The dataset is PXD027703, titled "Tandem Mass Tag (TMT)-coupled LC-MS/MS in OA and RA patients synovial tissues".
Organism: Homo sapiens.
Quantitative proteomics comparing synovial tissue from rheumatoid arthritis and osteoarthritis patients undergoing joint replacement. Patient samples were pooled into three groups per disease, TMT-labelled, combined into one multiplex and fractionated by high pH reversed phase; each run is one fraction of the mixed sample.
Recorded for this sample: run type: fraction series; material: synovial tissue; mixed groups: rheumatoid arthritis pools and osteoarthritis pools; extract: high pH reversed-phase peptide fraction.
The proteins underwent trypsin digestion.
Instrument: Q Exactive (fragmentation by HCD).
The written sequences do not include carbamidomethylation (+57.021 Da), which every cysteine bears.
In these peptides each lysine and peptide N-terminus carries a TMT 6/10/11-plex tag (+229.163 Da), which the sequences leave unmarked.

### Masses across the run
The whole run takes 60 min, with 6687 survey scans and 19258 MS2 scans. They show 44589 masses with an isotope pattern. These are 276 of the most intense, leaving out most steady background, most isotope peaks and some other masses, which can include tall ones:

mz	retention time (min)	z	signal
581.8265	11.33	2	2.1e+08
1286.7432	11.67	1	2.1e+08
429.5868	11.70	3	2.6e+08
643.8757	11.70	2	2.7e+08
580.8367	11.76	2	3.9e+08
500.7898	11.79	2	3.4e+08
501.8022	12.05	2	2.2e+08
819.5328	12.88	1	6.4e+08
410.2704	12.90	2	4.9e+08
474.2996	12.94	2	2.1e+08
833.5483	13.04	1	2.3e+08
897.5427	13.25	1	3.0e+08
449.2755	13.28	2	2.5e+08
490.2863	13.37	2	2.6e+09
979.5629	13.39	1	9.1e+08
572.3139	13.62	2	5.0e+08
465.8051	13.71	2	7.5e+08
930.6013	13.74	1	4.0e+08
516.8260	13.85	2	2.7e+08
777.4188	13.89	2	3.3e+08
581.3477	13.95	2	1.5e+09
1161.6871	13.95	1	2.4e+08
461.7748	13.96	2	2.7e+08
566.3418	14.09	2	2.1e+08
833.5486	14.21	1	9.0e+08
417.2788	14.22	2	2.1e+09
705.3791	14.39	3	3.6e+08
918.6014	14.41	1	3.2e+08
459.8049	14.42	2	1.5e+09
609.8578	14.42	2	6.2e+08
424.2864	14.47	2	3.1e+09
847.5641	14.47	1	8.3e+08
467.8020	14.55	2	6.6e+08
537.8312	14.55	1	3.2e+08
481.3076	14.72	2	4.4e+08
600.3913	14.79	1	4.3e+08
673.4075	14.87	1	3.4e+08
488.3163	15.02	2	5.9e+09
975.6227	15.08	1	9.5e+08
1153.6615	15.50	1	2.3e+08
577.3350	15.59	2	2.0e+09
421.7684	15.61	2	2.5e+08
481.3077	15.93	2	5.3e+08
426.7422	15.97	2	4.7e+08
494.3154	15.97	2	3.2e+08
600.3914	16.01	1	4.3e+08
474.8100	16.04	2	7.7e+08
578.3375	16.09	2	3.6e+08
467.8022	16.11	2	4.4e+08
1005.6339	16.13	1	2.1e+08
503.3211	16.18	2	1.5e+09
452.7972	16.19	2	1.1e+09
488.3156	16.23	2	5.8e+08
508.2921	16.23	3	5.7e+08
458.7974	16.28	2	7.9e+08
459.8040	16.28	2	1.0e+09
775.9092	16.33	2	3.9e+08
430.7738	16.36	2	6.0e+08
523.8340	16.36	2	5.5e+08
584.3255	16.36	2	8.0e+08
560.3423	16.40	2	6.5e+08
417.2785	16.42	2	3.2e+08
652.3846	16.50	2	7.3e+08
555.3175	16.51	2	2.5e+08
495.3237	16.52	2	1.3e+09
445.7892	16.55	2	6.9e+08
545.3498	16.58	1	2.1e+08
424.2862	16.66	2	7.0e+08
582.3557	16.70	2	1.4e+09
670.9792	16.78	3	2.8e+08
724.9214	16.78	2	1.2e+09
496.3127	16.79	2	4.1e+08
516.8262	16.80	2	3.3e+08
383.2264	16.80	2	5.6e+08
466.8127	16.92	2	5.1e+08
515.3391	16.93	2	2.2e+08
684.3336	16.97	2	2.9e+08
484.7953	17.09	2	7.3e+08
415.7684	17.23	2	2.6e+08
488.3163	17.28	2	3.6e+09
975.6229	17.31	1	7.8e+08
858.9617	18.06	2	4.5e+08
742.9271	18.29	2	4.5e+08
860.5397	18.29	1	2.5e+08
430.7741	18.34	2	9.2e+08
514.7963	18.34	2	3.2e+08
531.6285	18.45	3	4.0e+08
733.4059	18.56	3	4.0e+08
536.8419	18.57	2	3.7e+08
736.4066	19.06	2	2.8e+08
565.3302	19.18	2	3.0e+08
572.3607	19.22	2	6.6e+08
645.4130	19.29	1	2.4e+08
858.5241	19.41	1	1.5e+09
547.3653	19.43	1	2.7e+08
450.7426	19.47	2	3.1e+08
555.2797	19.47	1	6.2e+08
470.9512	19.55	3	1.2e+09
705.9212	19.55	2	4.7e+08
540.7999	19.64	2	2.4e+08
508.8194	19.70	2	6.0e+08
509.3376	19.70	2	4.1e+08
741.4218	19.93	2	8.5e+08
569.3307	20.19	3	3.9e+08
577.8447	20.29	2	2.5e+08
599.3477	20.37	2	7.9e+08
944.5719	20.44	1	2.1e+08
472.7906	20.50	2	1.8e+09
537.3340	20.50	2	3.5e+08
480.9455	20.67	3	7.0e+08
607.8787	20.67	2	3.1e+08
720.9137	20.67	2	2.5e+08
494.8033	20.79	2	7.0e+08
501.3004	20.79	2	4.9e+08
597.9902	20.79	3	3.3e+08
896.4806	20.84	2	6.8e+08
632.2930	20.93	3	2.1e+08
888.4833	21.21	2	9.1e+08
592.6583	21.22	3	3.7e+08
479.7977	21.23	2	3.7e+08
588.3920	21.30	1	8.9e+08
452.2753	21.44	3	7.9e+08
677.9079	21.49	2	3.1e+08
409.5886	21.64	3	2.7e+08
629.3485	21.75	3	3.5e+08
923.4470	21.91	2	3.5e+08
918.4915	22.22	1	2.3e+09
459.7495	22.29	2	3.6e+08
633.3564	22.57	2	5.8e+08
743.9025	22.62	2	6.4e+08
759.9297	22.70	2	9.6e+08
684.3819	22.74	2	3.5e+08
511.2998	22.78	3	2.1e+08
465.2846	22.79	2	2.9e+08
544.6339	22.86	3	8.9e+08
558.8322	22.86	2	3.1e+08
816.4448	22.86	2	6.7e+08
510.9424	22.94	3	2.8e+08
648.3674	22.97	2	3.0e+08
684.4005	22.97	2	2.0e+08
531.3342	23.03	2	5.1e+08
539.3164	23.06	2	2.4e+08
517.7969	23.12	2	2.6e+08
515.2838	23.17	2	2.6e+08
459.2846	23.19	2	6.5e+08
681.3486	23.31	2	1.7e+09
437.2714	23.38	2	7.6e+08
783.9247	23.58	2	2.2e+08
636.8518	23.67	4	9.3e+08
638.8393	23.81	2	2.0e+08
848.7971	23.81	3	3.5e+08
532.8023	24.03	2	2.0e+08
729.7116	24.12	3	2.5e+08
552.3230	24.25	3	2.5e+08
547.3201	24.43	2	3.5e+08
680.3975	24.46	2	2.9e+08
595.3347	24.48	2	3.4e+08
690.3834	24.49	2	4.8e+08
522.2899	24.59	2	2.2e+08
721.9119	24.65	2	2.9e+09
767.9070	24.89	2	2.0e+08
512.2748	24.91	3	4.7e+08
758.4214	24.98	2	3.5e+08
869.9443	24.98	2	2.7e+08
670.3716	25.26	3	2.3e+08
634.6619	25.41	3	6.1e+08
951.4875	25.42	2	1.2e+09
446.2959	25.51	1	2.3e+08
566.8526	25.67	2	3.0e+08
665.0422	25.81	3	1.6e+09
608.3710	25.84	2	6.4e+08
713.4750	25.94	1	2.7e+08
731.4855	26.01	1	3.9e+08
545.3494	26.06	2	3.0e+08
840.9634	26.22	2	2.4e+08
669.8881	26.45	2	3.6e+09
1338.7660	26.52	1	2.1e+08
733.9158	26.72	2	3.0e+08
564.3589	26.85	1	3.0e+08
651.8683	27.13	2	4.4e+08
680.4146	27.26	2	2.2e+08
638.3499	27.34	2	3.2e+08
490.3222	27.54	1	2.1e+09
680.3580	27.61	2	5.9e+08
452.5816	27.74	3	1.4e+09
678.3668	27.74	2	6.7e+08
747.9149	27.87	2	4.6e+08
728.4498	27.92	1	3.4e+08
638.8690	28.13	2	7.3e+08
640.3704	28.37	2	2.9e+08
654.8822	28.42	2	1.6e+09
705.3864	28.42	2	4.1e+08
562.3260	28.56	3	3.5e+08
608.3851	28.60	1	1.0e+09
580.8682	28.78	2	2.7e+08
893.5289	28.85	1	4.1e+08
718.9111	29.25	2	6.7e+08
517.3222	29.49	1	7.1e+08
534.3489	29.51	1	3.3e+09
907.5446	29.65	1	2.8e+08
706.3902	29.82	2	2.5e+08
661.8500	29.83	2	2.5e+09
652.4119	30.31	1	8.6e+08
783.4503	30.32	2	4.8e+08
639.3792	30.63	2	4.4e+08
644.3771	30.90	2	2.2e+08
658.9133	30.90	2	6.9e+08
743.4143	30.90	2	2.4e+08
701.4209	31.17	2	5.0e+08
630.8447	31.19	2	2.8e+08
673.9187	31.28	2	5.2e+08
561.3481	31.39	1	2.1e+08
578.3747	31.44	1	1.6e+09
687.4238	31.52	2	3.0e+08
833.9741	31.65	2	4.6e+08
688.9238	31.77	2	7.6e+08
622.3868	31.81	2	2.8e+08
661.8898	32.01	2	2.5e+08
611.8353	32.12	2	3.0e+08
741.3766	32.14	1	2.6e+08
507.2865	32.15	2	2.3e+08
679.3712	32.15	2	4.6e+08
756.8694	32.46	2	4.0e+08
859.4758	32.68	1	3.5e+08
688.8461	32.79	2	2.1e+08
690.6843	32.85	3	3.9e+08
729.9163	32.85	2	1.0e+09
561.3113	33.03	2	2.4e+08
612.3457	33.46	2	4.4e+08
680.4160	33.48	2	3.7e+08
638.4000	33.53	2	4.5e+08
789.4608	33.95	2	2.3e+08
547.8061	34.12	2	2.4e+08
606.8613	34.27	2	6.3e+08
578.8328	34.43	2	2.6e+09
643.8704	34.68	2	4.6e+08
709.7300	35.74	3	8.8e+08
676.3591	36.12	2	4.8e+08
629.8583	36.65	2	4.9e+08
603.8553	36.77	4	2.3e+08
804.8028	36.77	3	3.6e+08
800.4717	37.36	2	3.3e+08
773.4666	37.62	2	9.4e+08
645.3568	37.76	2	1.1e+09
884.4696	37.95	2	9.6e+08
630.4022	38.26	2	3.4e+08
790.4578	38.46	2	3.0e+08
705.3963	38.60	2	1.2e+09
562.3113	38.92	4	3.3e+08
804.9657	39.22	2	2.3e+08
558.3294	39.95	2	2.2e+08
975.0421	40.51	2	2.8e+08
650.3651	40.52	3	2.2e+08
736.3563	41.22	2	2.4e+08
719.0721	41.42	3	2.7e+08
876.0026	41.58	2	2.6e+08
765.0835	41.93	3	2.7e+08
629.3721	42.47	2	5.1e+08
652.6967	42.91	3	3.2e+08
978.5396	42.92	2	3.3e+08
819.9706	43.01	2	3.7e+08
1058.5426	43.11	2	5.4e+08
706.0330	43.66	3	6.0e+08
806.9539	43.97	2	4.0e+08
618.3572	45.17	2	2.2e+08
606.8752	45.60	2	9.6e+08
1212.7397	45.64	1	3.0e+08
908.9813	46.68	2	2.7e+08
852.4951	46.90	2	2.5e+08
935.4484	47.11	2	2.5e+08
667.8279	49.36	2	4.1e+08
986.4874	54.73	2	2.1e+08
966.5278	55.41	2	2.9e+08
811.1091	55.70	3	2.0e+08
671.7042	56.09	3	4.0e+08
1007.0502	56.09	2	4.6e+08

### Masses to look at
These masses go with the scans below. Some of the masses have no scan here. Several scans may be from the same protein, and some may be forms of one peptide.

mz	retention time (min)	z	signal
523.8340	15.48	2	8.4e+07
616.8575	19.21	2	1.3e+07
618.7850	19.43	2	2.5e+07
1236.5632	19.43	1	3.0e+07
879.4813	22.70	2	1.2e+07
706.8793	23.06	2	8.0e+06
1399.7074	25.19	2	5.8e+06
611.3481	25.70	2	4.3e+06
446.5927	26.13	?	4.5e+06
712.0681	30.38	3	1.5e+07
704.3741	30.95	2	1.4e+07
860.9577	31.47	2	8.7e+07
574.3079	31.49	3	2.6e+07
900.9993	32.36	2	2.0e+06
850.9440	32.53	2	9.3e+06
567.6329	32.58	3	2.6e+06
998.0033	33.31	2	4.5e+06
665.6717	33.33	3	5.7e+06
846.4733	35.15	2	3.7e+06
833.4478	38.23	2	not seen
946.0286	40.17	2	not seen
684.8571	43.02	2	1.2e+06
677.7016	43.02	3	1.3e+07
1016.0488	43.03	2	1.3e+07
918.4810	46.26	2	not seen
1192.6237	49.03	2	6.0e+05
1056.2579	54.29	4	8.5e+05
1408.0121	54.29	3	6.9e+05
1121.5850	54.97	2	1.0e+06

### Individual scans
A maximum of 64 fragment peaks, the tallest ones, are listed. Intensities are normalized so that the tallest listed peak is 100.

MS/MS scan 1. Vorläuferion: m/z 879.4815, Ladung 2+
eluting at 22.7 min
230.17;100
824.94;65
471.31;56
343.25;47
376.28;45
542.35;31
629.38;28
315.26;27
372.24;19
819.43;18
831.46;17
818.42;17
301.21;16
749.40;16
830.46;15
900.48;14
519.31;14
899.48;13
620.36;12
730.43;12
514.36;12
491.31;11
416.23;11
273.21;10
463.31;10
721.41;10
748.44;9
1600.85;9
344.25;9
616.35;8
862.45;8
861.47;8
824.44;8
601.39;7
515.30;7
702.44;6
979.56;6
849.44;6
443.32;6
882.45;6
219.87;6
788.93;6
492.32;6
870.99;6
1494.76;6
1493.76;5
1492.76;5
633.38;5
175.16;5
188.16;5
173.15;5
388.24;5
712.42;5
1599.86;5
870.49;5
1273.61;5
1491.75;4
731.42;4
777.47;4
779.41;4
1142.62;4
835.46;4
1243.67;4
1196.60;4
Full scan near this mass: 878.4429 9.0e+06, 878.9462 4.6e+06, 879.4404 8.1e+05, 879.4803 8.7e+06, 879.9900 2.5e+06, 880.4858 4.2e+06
Ions assigned: 230.17 = cleaved tag, 376.28 = y1, 388.24 = a2, 416.23 = b2, 463.31 = y2, 515.30 = b3, 616.35 = b4, 777.47 = y5, 779.41 = b5, 862.45 = b6-H2O, 870.49 = p-H2O 2+, 870.99 = p-H2O 2+ M+1, 979.56 = y7, 1142.62 = y8, 1196.60 = b9, 1243.67 = y9
Peptide candidates:
1. GEVTYTTSQVSK	90%
Source protein: Endoglin (ENG, P17813)

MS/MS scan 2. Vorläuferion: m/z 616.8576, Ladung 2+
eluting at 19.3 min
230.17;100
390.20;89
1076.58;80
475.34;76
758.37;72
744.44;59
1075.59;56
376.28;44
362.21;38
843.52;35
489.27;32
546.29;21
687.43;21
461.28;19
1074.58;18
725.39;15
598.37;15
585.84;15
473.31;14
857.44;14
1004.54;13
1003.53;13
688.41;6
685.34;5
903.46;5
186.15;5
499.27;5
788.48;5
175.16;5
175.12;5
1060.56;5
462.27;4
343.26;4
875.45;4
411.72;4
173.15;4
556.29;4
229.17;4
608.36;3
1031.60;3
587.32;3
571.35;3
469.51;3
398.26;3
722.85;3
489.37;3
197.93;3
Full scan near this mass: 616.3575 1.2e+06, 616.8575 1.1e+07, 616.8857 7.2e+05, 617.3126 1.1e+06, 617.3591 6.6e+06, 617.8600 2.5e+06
Ions assigned: 230.17 = cleaved tag, 362.21 = a1, 376.28 = y1, 390.20 = b1, 461.28 = a2, 475.34 = y2, 489.27 = b2, 546.29 = b3, 687.43 = y4, 744.44 = y5, 758.37 = b5, 843.52 = y6, 857.44 = b6
Peptide candidates:
1. CVGPDVK	95%
Source protein: Tryptase beta-2 (TPSB2, P20231) (or a close relative)

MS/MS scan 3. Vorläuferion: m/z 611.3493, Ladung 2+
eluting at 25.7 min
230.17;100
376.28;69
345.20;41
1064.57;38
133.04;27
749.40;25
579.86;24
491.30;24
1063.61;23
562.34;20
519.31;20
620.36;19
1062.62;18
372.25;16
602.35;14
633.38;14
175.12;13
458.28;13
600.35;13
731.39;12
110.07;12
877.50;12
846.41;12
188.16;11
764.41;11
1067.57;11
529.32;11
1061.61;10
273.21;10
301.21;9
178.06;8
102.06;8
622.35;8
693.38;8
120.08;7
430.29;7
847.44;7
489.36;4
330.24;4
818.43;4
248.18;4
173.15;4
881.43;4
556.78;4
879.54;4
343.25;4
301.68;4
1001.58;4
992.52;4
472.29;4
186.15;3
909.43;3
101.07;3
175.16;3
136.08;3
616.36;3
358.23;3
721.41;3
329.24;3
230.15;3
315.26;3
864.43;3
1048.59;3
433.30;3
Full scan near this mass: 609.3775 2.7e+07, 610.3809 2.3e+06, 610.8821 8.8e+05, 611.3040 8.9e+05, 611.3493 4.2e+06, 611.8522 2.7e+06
Ions assigned: 230.17 = cleaved tag, 345.20 = b1, 376.28 = y1, 430.29 = a2, 458.28 = b2, 491.30 = y2, 529.32 = b3, 600.35 = b4, 602.35 = p-H2O 2+, 622.35 = y3, 693.38 = y4, 731.39 = b5, 764.41 = y5, 818.43 = a6, 846.41 = b6, 877.50 = y6
Peptide candidates:
1. DLAAMDK	99%
Source protein: Dysferlin (DYSF, O75923)

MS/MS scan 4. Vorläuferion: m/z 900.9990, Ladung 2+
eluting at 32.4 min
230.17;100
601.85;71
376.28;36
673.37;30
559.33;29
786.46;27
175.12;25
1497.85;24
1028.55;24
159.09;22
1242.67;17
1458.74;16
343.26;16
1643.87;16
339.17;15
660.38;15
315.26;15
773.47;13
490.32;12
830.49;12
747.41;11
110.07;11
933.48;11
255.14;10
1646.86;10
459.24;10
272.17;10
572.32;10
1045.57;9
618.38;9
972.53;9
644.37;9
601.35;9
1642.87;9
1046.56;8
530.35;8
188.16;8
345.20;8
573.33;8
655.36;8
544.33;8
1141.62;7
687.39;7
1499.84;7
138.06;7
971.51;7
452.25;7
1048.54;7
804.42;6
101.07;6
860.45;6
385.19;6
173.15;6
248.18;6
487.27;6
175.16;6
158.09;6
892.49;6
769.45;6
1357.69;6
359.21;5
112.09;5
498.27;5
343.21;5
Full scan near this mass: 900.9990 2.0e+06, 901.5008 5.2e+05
Ions assigned: 112.09 = imm R-NH3, 158.09 = y1-NH3, 175.12 = y1, 230.17 = cleaved tag, 255.14 = y2-NH3, 272.17 = y2, 315.26 = a1, 343.21 = y3, 343.26 = b1, 559.33 = b3, 644.37 = y6, 660.38 = b4, 773.47 = b5, 830.49 = b6, 892.49 = p-NH3 2+, 971.51 = y9, 1028.55 = y10, 1141.62 = y11, 1242.67 = y12, 1357.69 = y13, 1458.74 = y14
Peptide candidates:
1. ITDTIGPTETSIAPR	99%
Source protein: BMP-2-inducible protein kinase (BMP2K, Q9NSY1)

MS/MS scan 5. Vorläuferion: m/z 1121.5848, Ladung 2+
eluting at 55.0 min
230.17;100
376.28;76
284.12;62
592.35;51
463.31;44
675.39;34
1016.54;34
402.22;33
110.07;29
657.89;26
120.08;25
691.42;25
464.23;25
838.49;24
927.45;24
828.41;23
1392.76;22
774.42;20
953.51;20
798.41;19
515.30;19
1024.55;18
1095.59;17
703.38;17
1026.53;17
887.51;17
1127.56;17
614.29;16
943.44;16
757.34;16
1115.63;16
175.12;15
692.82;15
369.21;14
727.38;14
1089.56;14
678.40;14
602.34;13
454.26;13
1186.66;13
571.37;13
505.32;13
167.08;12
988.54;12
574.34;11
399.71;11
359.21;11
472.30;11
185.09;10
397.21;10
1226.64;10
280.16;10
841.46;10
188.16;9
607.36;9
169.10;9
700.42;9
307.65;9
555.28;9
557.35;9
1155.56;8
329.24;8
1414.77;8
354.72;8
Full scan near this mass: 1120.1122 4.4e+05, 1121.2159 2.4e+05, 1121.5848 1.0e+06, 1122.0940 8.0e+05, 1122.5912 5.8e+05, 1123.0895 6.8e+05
Ions assigned: 230.17 = cleaved tag, 376.28 = y1, 402.22 = b2, 505.32 = y2, 515.30 = b3, 574.34 = a4, 602.34 = b4, 675.39 = a5, 703.38 = b5, 774.42 = b6, 828.41 = y4, 887.51 = b7, 943.44 = y5, 1016.54 = b8, 1115.63 = b9, 1127.56 = y7, 1186.66 = b10, 1226.64 = y8, 1414.77 = b12
Peptide candidates:
1. GDLSTALEVAIDCYEK	99%
Source protein: Leucine-rich PPR motif-containing protein, mitochondrial (LRPPRC, P42704)

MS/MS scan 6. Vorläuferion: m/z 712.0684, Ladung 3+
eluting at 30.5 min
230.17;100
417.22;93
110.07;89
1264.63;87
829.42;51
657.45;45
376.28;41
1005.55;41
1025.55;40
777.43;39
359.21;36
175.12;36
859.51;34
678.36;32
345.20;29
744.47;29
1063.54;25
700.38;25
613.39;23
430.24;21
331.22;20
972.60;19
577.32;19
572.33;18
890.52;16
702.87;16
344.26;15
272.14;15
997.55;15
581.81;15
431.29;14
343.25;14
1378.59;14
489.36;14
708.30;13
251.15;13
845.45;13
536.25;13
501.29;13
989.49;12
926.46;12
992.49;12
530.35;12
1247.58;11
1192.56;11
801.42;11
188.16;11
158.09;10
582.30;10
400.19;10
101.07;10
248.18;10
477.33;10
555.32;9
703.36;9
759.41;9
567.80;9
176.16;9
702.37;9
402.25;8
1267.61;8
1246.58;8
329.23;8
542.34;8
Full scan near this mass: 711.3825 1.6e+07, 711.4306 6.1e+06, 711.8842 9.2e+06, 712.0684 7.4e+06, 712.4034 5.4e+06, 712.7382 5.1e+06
Ions assigned: 101.07 = imm Q, 110.07 = imm H, 230.17 = cleaved tag, 329.23 = y4 2+, 345.20 = b1, 376.28 = y1, 489.36 = y2, 501.29 = b3, 555.32 = y8 2+, 572.33 = b4, 581.81 = b9 2+, 657.45 = y4, 700.38 = b5, 744.47 = y5, 829.42 = b6, 859.51 = y6, 972.60 = y7, 997.55 = a8, 1025.55 = b8
Peptide candidates:
1. N(deam)GVAQEPVHLDSPAIK	99%
Source protein: Alpha-1B-glycoprotein (A1BG, P04217)

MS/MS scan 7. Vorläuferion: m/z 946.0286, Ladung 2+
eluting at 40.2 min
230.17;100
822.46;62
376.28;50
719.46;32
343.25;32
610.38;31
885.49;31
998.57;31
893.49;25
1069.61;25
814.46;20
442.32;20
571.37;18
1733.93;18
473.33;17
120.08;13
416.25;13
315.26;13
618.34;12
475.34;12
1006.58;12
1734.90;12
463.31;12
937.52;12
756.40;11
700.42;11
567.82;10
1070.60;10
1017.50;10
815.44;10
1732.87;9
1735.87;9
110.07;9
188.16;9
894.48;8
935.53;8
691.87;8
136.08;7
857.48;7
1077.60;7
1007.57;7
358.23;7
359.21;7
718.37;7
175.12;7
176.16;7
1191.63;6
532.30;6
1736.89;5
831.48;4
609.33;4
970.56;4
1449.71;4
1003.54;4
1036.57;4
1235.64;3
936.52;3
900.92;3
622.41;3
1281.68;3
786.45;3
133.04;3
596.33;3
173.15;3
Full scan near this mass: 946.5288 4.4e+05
Ions assigned: 120.08 = imm F, 230.17 = cleaved tag, 315.26 = a1, 343.25 = b1, 376.28 = y1, 442.32 = b2, 463.31 = y2, 571.37 = b3, 596.33 = y9 2+, 610.38 = y3, 700.42 = b4, 786.45 = a5, 814.46 = b5, 822.46 = y5, 885.49 = b6, 893.49 = y6, 937.52 = p-NH3 2+, 998.57 = b7, 1006.58 = y7, 1069.61 = b8, 1281.68 = b10
Peptide candidates:
1. LVEENALAPDFSK	99%
Source protein: Multimerin-1 (MMRN1, Q13201)

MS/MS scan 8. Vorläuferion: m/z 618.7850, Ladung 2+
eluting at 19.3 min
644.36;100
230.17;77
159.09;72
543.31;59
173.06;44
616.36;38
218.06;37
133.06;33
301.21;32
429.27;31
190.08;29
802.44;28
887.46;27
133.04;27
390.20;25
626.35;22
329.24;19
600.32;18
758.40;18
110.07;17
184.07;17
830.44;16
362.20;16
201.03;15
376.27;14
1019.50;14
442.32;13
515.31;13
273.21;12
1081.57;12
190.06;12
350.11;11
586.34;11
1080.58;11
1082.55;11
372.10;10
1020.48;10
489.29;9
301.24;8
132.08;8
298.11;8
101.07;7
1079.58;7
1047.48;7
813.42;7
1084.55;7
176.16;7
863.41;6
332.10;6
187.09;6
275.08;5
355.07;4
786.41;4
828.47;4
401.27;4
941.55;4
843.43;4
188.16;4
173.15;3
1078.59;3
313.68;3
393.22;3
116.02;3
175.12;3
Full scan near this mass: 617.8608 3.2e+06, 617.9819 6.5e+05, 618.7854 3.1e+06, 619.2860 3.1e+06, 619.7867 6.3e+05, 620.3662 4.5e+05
Ions assigned: 101.07 = imm Q, 133.04 = imm C(cam), 133.06 = y1, 159.09 = imm W, 173.06 = y2-NH3, 190.06 = int(GC-CO), 190.08 = y2, 218.06 = int(GC), 230.17 = cleaved tag, 273.21 = a1, 275.08 = int(GCG), 301.21 = b1, 332.10 = y3-H2O, 350.11 = y3, 401.27 = a2, 429.27 = b2, 515.31 = a3, 543.31 = b3, 616.36 = a4, 626.35 = b4-H2O, 644.36 = b4, 802.44 = a5, 830.44 = b5, 887.46 = b6
Peptide candidates:
1. AQNTWGCGN	99%
Source protein: Prelamin-A/C (LMNA, P02545)

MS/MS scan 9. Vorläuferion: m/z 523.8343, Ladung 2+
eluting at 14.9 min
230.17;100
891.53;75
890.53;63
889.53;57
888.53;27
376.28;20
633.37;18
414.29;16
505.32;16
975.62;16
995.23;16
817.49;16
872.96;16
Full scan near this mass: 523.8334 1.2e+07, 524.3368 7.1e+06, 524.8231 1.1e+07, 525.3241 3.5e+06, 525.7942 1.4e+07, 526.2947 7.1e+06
Ions assigned: 230.17 = cleaved tag, 414.29 = b2, 633.37 = y5
Peptide candidates:
1. LAVM(ox)VLR	60%
2. other	40%
Source protein: Beta-galactosidase (lacZ, P00722, Escherichia coli), if the peptide is right

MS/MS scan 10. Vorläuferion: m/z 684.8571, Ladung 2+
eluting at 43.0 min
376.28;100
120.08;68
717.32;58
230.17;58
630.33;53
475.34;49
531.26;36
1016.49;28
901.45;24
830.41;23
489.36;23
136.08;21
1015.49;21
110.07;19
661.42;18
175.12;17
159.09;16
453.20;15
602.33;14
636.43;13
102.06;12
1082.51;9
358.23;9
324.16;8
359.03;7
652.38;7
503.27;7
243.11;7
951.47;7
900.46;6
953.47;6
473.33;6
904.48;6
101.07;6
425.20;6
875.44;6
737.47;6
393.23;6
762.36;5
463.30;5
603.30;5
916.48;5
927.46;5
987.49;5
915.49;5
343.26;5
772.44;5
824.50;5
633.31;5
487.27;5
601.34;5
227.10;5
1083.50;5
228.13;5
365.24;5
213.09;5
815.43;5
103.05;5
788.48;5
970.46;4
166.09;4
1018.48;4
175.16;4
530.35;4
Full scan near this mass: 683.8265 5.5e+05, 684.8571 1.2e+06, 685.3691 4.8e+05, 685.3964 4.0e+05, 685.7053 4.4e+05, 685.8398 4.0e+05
Ions assigned: none made
Peptide candidates: no reliable match

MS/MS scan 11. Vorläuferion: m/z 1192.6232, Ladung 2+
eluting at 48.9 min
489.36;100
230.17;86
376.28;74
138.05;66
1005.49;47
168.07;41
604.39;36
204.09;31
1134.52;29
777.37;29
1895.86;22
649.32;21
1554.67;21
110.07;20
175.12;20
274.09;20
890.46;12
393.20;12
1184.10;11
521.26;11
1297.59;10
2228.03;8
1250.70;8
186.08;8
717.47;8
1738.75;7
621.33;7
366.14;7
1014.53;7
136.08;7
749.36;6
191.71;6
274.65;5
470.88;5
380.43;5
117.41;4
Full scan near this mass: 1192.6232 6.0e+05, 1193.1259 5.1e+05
Ions assigned: 136.08 = imm Y, 230.17 = cleaved tag, 376.28 = y1, 393.20 = b1, 489.36 = y2, 521.26 = b2, 604.39 = y3, 621.33 = a3, 649.32 = b3, 717.47 = y4, 777.37 = b4, 890.46 = b5, 1005.49 = b6, 1134.52 = b7, 1184.10 = p-NH3 2+, 1250.70 = y8, 1297.59 = b8, 1554.67 = b10, 1895.86 = b13
Peptide candidates:
1. M(diox)QQQLDEYQELLDIK	90%
Source protein: Prelamin-A/C (LMNA, P02545)

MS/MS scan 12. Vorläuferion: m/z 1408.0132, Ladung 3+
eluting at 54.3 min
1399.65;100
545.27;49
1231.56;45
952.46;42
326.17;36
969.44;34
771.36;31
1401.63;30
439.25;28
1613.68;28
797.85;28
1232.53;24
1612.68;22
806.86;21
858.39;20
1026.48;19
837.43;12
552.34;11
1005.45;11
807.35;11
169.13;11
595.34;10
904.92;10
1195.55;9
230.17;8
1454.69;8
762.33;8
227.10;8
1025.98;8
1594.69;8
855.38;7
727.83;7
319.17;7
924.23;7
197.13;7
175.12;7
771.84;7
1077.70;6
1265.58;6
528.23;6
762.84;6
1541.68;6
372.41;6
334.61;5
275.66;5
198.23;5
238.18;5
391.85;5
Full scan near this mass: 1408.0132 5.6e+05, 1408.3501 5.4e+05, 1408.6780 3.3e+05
Ions assigned: 175.12 = y1, 227.10 = int(PE), 230.17 = cleaved tag, 319.17 = y3, 326.17 = int(PVE), 439.25 = int(PVEL), 545.27 = y5, 552.34 = int(PVELI), 595.34 = b3, 727.83 = b11 2+, 762.33 = b12-H2O 2+, 771.36 = y7, 797.85 = b13-H2O 2+, 806.86 = b13 2+, 837.43 = b5, 855.38 = b14 2+, 858.39 = y8, 904.92 = b15 2+, 952.46 = b6, 969.44 = b16 2+, 1005.45 = y9, 1025.98 = b17 2+, 1026.48 = b17 2+ M+1, 1195.55 = b8, 1231.56 = y11, 1265.58 = b9-NH3, 1399.65 = y13, 1541.68 = b12, 1594.69 = b13-H2O
Peptide candidates:
1. LHDNQN(deam)GWSGDSAPVELILSDETLPAPEFSPEPESGR as its M+1 isotope	85%
2. other	15%
Source protein: Alpha-1B-glycoprotein (A1BG, P04217)

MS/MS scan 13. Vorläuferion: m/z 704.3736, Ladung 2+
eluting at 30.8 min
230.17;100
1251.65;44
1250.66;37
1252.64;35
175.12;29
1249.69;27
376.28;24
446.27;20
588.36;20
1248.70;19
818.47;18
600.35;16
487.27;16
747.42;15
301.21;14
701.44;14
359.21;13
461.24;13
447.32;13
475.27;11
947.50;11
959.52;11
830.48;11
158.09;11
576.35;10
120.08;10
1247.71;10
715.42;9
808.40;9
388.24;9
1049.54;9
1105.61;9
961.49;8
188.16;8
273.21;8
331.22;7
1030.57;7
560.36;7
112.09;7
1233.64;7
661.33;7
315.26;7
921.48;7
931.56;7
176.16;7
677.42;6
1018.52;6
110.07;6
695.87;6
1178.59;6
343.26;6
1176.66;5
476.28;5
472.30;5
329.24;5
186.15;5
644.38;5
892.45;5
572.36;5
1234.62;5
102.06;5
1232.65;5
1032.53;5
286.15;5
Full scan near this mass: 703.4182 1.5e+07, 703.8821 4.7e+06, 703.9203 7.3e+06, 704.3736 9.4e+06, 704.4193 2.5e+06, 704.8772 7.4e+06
Ions assigned: 102.06 = imm E, 112.09 = imm R-NH3, 120.08 = imm F, 158.09 = y1-NH3, 175.12 = y1, 230.17 = cleaved tag, 286.15 = y3-NH3, 331.22 = a1, 359.21 = b1, 461.24 = y5, 487.27 = b2, 572.36 = a3, 600.35 = b3, 661.33 = y7, 747.42 = b4, 808.40 = y8, 818.47 = b5, 921.48 = y9, 947.50 = b6, 1049.54 = y10, 1233.64 = b10
Peptide candidates:
1. EQLFAEASGAR	99%
Source protein: von Willebrand factor A domain-containing protein 1 (VWA1, Q6PCB0)

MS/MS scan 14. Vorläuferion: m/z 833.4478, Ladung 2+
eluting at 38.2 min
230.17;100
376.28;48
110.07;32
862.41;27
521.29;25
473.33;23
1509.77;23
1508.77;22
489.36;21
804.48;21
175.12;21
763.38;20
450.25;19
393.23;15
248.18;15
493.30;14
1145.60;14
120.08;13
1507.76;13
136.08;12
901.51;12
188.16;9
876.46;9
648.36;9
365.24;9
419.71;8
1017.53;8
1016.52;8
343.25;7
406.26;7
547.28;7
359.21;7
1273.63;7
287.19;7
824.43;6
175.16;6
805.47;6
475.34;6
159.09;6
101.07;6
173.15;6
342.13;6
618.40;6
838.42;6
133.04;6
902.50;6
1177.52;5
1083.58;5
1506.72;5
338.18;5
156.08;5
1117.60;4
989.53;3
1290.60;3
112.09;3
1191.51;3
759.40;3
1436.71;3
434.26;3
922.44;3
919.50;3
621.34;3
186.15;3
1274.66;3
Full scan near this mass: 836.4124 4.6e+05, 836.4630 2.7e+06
Ions assigned: 136.08 = imm Y, 159.09 = imm W, 230.17 = cleaved tag, 342.13 = int(PED), 365.24 = a1, 376.28 = y1, 393.23 = b1, 450.25 = b2, 489.36 = y2, 493.30 = a3, 521.29 = b3, 618.40 = y3, 804.48 = y4, 824.43 = p-H2O 2+, 862.41 = b6, 901.51 = y5-H2O, 919.50 = y5, 1145.60 = y7, 1177.52 = b8, 1290.60 = b9
Peptide candidates:
1. YGAPEDWELK	99%
Source protein: Tubulin-specific chaperone E (TBCE, Q15813)

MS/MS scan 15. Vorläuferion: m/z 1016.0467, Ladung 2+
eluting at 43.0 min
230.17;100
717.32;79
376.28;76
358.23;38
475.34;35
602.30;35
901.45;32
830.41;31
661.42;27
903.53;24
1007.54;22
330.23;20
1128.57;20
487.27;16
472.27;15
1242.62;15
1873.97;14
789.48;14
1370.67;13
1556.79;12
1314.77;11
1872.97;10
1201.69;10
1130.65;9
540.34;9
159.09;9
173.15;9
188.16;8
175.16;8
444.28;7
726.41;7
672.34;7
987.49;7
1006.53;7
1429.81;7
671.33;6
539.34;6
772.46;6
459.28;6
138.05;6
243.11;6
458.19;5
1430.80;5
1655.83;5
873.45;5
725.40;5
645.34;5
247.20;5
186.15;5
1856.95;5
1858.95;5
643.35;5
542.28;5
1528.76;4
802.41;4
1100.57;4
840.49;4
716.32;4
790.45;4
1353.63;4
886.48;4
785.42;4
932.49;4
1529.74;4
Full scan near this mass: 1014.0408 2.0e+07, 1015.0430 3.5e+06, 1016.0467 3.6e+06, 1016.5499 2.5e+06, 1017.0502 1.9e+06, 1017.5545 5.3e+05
Ions assigned: 159.09 = imm W, 230.17 = cleaved tag, 243.11 = int(NQ), 330.23 = a1, 358.23 = b1, 376.28 = y1, 459.28 = a2, 475.34 = y2, 487.27 = b2, 602.30 = b3, 661.42 = y3, 717.32 = b4, 772.46 = y4-NH3, 789.48 = y4, 802.41 = a5, 830.41 = b5, 873.45 = a6, 901.45 = b6, 903.53 = y5, 1007.54 = p-NH3 2+, 1100.57 = a8, 1128.57 = b8, 1130.65 = y7, 1201.69 = y8, 1242.62 = b9, 1314.77 = y9, 1370.67 = b10, 1655.83 = b12
Peptide candidates:
1. QEDDLANINQWVK	99%
Source protein: Alpha-2-antiplasmin (SERPINF2, P08697)

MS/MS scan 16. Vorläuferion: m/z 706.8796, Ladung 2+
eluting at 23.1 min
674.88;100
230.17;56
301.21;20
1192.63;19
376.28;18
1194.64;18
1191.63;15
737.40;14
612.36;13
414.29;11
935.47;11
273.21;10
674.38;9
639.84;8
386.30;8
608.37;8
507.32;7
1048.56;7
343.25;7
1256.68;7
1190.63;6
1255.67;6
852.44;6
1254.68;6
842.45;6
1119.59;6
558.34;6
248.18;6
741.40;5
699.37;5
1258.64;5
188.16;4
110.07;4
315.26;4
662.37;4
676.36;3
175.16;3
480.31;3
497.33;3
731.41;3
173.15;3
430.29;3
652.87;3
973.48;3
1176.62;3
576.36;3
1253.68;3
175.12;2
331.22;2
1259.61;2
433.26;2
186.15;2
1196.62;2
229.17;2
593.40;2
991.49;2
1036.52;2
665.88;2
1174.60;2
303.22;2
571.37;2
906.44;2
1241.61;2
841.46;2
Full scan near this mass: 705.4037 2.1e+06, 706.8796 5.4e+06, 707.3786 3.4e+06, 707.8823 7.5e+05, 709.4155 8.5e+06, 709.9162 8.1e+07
Ions assigned: 230.17 = cleaved tag, 273.21 = a1, 301.21 = b1, 376.28 = y1, 386.30 = a2, 414.29 = b2, 497.33 = b3-CH4SO, 507.32 = y2, 608.37 = y3, 612.36 = b4-CH4SO, 674.88 = p-CH4SO 2+, 676.36 = b4, 737.40 = y4, 741.40 = b5-CH4SO, 842.45 = b6-CH4SO, 852.44 = y5, 906.44 = b6, 935.47 = y6-CH4SO, 973.48 = b7-CH4SO, 1048.56 = y7-CH4SO
Peptide candidates:
1. ALM(ox)DETMK	99%
Source protein: Apolipoprotein E (APOE, P02649)

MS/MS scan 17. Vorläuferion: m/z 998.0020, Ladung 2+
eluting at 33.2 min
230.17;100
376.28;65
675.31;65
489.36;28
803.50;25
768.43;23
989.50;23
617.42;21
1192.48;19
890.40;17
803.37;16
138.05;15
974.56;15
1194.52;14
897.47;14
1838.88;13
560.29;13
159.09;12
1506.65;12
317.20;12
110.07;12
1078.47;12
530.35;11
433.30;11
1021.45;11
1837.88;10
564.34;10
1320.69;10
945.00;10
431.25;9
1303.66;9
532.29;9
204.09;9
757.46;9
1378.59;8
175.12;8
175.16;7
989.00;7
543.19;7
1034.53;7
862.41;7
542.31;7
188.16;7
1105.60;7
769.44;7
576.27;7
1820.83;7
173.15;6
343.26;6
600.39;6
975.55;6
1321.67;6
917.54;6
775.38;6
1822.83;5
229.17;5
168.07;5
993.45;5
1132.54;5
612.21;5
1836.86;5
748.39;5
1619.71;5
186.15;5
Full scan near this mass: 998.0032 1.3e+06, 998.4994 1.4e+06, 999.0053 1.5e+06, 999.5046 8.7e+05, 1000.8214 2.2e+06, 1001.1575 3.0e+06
Ions assigned: 159.09 = imm W, 230.17 = cleaved tag, 317.20 = b1, 376.28 = y1, 431.25 = b2, 489.36 = y2, 532.29 = a3, 560.29 = b3, 600.39 = y3-NH3, 617.42 = y3, 675.31 = b4, 775.38 = a5, 803.37 = b5, 803.50 = y4, 862.41 = a6, 890.40 = b6, 917.54 = y5, 974.56 = y6, 989.00 = p-H2O 2+, 989.50 = p-NH3 2+, 993.45 = a7, 1021.45 = b7, 1078.47 = b8, 1105.60 = y7, 1303.66 = y9-NH3, 1320.69 = y9, 1378.59 = b10, 1506.65 = b11, 1619.71 = b12
Peptide candidates:
1. SNEDQSMGNWQIK	99%
Source protein: Prelamin-A/C (LMNA, P02545)

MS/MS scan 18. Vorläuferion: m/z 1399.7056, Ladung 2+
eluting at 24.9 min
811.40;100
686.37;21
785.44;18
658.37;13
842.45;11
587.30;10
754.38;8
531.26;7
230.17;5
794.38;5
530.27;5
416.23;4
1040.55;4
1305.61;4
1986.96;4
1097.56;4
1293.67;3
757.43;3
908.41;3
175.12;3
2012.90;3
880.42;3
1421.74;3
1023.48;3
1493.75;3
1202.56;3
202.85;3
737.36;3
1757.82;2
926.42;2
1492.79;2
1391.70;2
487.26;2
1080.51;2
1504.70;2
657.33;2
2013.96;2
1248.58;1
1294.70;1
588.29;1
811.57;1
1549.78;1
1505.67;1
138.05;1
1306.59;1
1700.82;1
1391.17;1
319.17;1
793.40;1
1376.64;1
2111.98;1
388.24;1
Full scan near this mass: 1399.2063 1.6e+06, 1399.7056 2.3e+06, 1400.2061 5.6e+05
Ions assigned: none made
Peptide candidates: unidentified

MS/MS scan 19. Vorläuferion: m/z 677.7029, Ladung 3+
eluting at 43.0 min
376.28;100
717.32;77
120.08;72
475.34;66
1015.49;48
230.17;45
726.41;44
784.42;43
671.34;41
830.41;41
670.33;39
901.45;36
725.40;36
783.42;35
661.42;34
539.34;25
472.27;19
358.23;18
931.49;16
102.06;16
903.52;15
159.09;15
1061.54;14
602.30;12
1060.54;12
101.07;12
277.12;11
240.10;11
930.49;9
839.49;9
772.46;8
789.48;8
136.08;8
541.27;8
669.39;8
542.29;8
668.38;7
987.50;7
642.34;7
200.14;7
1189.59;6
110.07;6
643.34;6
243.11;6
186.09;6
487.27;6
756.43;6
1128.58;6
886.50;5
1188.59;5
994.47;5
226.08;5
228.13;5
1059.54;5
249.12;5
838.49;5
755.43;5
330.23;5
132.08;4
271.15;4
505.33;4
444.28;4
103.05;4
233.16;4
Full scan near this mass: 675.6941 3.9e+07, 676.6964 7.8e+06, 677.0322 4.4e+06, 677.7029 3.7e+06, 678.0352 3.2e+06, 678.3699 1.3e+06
Same neutral mass as scan 15, at another charge and at about the same time. Recurring here: scan 15's b5, b6, b8, y1, y2, y3, y4 and y5.
Ions assigned: 101.07 = imm Q, 102.06 = imm E, 159.09 = imm W, 186.09 = int(AN), 200.14 = int(NI-CO), 228.13 = int(NI), 230.17 = cleaved tag, 243.11 = int(NQ), 330.23 = a1, 358.23 = b1, 376.28 = y1, 475.34 = y2, 487.27 = b2, 602.30 = b3, 661.42 = y3, 717.32 = b4, 772.46 = y4-NH3, 789.48 = y4, 830.41 = b5, 886.50 = y5-NH3, 901.45 = b6, 903.52 = y5, 1015.49 = b7, 1128.58 = b8
Peptide candidates:
1. QEDDLANINQWVK	99%
Source protein: Alpha-2-antiplasmin (SERPINF2, P08697)

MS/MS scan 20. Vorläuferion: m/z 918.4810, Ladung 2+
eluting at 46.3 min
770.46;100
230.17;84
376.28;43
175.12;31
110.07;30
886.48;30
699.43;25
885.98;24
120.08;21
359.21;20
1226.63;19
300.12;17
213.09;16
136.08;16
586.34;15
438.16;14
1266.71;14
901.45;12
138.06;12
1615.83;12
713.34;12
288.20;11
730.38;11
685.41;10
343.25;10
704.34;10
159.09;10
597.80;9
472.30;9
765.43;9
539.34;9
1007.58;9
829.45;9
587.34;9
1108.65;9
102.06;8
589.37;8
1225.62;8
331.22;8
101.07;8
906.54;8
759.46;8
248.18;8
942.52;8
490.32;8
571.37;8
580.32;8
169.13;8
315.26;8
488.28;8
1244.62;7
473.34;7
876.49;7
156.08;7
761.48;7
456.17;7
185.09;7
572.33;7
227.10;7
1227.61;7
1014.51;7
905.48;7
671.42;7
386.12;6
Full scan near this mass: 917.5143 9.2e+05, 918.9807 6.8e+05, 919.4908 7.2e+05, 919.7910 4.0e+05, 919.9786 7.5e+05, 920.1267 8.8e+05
Ions assigned: 102.06 = imm E, 175.12 = y1, 230.17 = cleaved tag, 331.22 = a1, 359.21 = b1, 472.30 = b2, 730.38 = b4, 829.45 = b5, 885.98 = p-CH4SO 2+, 886.48 = p-CH4SO 2+ M+1, 942.52 = b6
Peptide candidates:
1. EIEEVLTPEMLM(ox)R as its M+1 isotope	35%
2. EIEEVLTPEM(ox)LMR as its M+1 isotope	30%
3. EIEEVLTP(ox)EMLMR as its M+1 isotope	5%
4. other	30%
The fragments leave the site open.
Source protein: Kallistatin (SERPINA4, P29622), if the peptide is right

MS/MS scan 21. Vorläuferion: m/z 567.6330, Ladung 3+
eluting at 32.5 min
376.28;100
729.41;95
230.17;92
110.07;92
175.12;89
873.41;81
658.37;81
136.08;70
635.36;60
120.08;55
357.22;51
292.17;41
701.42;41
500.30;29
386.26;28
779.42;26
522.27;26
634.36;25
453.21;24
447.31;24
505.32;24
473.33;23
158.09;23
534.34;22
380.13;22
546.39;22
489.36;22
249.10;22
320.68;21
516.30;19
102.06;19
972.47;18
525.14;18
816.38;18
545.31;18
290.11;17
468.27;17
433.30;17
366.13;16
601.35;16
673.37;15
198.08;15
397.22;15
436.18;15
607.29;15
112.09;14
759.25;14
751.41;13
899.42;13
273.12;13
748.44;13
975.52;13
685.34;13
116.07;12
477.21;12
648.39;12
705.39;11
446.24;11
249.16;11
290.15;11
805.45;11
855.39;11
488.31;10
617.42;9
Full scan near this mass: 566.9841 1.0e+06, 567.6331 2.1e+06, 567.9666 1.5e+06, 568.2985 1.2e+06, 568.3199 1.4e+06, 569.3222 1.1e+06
Ions assigned: 112.09 = imm R-NH3, 136.08 = imm Y, 158.09 = y1-NH3, 175.12 = y1, 230.17 = cleaved tag, 273.12 = y2-NH3, 290.15 = y2, 386.26 = b2, 436.18 = y3-NH3, 453.21 = y3, 500.30 = b3, 601.35 = b4, 658.37 = b5, 701.42 = a6, 729.41 = b6, 855.39 = y7-H2O, 873.41 = y7, 972.47 = y8
Peptide candidates:
1. GVNTGAVGSYIYDR	99%
Source protein: Cysteine-rich protein 2 (CRIP2, P52943)

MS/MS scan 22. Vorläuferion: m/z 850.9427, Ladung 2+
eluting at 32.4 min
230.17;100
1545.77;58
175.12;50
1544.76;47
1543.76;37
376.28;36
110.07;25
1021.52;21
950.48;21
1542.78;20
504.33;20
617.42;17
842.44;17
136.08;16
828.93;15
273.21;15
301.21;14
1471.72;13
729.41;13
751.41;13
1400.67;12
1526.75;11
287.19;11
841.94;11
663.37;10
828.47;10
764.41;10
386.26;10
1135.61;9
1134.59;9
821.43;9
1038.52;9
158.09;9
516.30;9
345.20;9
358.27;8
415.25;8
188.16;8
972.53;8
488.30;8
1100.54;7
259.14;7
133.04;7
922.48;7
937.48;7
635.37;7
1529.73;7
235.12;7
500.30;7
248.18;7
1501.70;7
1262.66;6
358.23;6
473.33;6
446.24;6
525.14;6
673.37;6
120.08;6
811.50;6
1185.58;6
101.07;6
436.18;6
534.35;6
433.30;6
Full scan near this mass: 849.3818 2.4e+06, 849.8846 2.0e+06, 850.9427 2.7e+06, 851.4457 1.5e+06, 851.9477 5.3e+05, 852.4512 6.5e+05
The same neutral mass as scan 21, at another charge and at about the same time. Shared peaks include that scan's b2, b3, b6 and y1.
Ions assigned: 136.08 = imm Y, 158.09 = y1-NH3, 175.12 = y1, 230.17 = cleaved tag, 287.19 = b1, 358.27 = a2, 386.26 = b2, 436.18 = y3-NH3, 500.30 = b3, 729.41 = b6, 828.47 = b7, 841.94 = p-H2O 2+, 842.44 = p-NH3 2+, 972.53 = b9, 1100.54 = y10, 1135.61 = b10, 1526.75 = b13
Peptide candidates:
1. GVNTGAVGSYIYDR	99%
Source protein: Cysteine-rich protein 2 (CRIP2, P52943)

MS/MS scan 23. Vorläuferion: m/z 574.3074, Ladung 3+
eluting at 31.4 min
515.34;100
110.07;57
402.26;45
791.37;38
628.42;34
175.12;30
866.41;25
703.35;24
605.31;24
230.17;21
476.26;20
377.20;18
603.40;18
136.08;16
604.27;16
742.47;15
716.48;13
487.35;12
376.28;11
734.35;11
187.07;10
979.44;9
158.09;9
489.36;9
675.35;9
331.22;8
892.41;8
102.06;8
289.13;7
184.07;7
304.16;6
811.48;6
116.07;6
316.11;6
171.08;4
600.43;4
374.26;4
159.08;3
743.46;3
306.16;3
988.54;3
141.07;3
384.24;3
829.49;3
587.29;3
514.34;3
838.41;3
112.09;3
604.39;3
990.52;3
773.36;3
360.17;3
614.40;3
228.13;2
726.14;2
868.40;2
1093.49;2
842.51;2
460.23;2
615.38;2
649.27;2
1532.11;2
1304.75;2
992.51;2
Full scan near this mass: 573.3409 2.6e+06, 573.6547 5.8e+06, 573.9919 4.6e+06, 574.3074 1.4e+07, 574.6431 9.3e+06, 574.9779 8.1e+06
Ions assigned: 102.06 = imm E, 112.09 = imm R-NH3, 141.07 = int(TG-H2O), 158.09 = y1-NH3, 159.08 = int(TG), 175.12 = y1, 187.07 = int(GE), 228.13 = int(IN), 230.17 = cleaved tag, 289.13 = y2-NH3, 306.16 = y2, 316.11 = int(GEE), 331.22 = b1, 360.17 = y3-NH3, 374.26 = a2, 377.20 = y3, 384.24 = b2-H2O, 402.26 = b2, 476.26 = y4, 487.35 = a3, 515.34 = b3, 587.29 = y5-H2O, 600.43 = a4, 605.31 = y5, 628.42 = b4, 734.35 = y6, 742.47 = b5, 773.36 = y7-H2O, 791.37 = y7, 811.48 = b6-H2O, 829.49 = b6, 892.41 = y8, 979.44 = y9, 1093.49 = y10
Peptide candidates:
1. TALINSTGEEVAMR	99%
Source protein: Prelamin-A/C (LMNA, P02545)

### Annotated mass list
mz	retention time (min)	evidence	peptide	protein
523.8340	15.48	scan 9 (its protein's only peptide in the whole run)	LAVM(ox)VLR (uncertain)	lacZ, if the peptide is right (rests on one peptide)
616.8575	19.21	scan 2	CVGPDVK	TPSB2 (or a close relative)
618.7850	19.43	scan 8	AQNTWGCGN	LMNA
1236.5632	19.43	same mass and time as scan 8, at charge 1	AQNTWGCGN	LMNA
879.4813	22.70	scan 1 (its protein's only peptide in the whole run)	GEVTYTTSQVSK	ENG (rests on one peptide)
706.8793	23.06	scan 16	ALM(ox)DETMK	APOE
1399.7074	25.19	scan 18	unknown	-
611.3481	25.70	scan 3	DLAAMDK	DYSF
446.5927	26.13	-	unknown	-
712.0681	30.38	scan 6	N(deam)GVAQEPVHLDSPAIK	A1BG
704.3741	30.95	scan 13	EQLFAEASGAR	VWA1
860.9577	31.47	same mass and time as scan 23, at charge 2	TALINSTGEEVAMR	LMNA
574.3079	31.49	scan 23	TALINSTGEEVAMR	LMNA
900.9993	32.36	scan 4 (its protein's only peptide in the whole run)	ITDTIGPTETSIAPR	BMP2K (rests on one peptide)
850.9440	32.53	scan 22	GVNTGAVGSYIYDR	CRIP2
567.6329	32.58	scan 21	GVNTGAVGSYIYDR	CRIP2
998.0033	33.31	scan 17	SNEDQSMGNWQIK	LMNA
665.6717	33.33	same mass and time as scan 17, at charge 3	SNEDQSMGNWQIK	LMNA
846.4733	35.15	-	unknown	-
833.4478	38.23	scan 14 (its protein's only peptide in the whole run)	YGAPEDWELK	TBCE (rests on one peptide)
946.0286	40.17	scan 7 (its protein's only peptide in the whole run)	LVEENALAPDFSK	MMRN1 (rests on one peptide)
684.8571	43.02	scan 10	unknown	-
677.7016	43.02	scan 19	QEDDLANINQWVK	SERPINF2
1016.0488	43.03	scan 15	QEDDLANINQWVK	SERPINF2
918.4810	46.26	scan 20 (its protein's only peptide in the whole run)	EIEEVLTPEMLM(ox)R as its M+1 isotope (only a guess)	SERPINA4, if the peptide is right (rests on one peptide)
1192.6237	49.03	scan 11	M(diox)QQQLDEYQELLDIK	LMNA
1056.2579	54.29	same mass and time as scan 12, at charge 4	LHDNQN(deam)GWSGDSAPVELILSDETLPAPEFSPEPESGR as its M+1 isotope	A1BG
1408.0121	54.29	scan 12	LHDNQN(deam)GWSGDSAPVELILSDETLPAPEFSPEPESGR as its M+1 isotope	A1BG
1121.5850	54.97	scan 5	GDLSTALEVAIDCYEK	LRPPRC

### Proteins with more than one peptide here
- Scans 6 and 12: 2 peptides of Alpha-1B-glycoprotein (A1BG, P04217). These scans cover residues 63-78 and 283-319 of its 495 residues.
- Scans 8, 11, 17 and 23: 4 peptides of Prelamin-A/C (LMNA, P02545). These scans cover residues 352-366, 458-470, 516-524 and 528-541 of its 664 residues.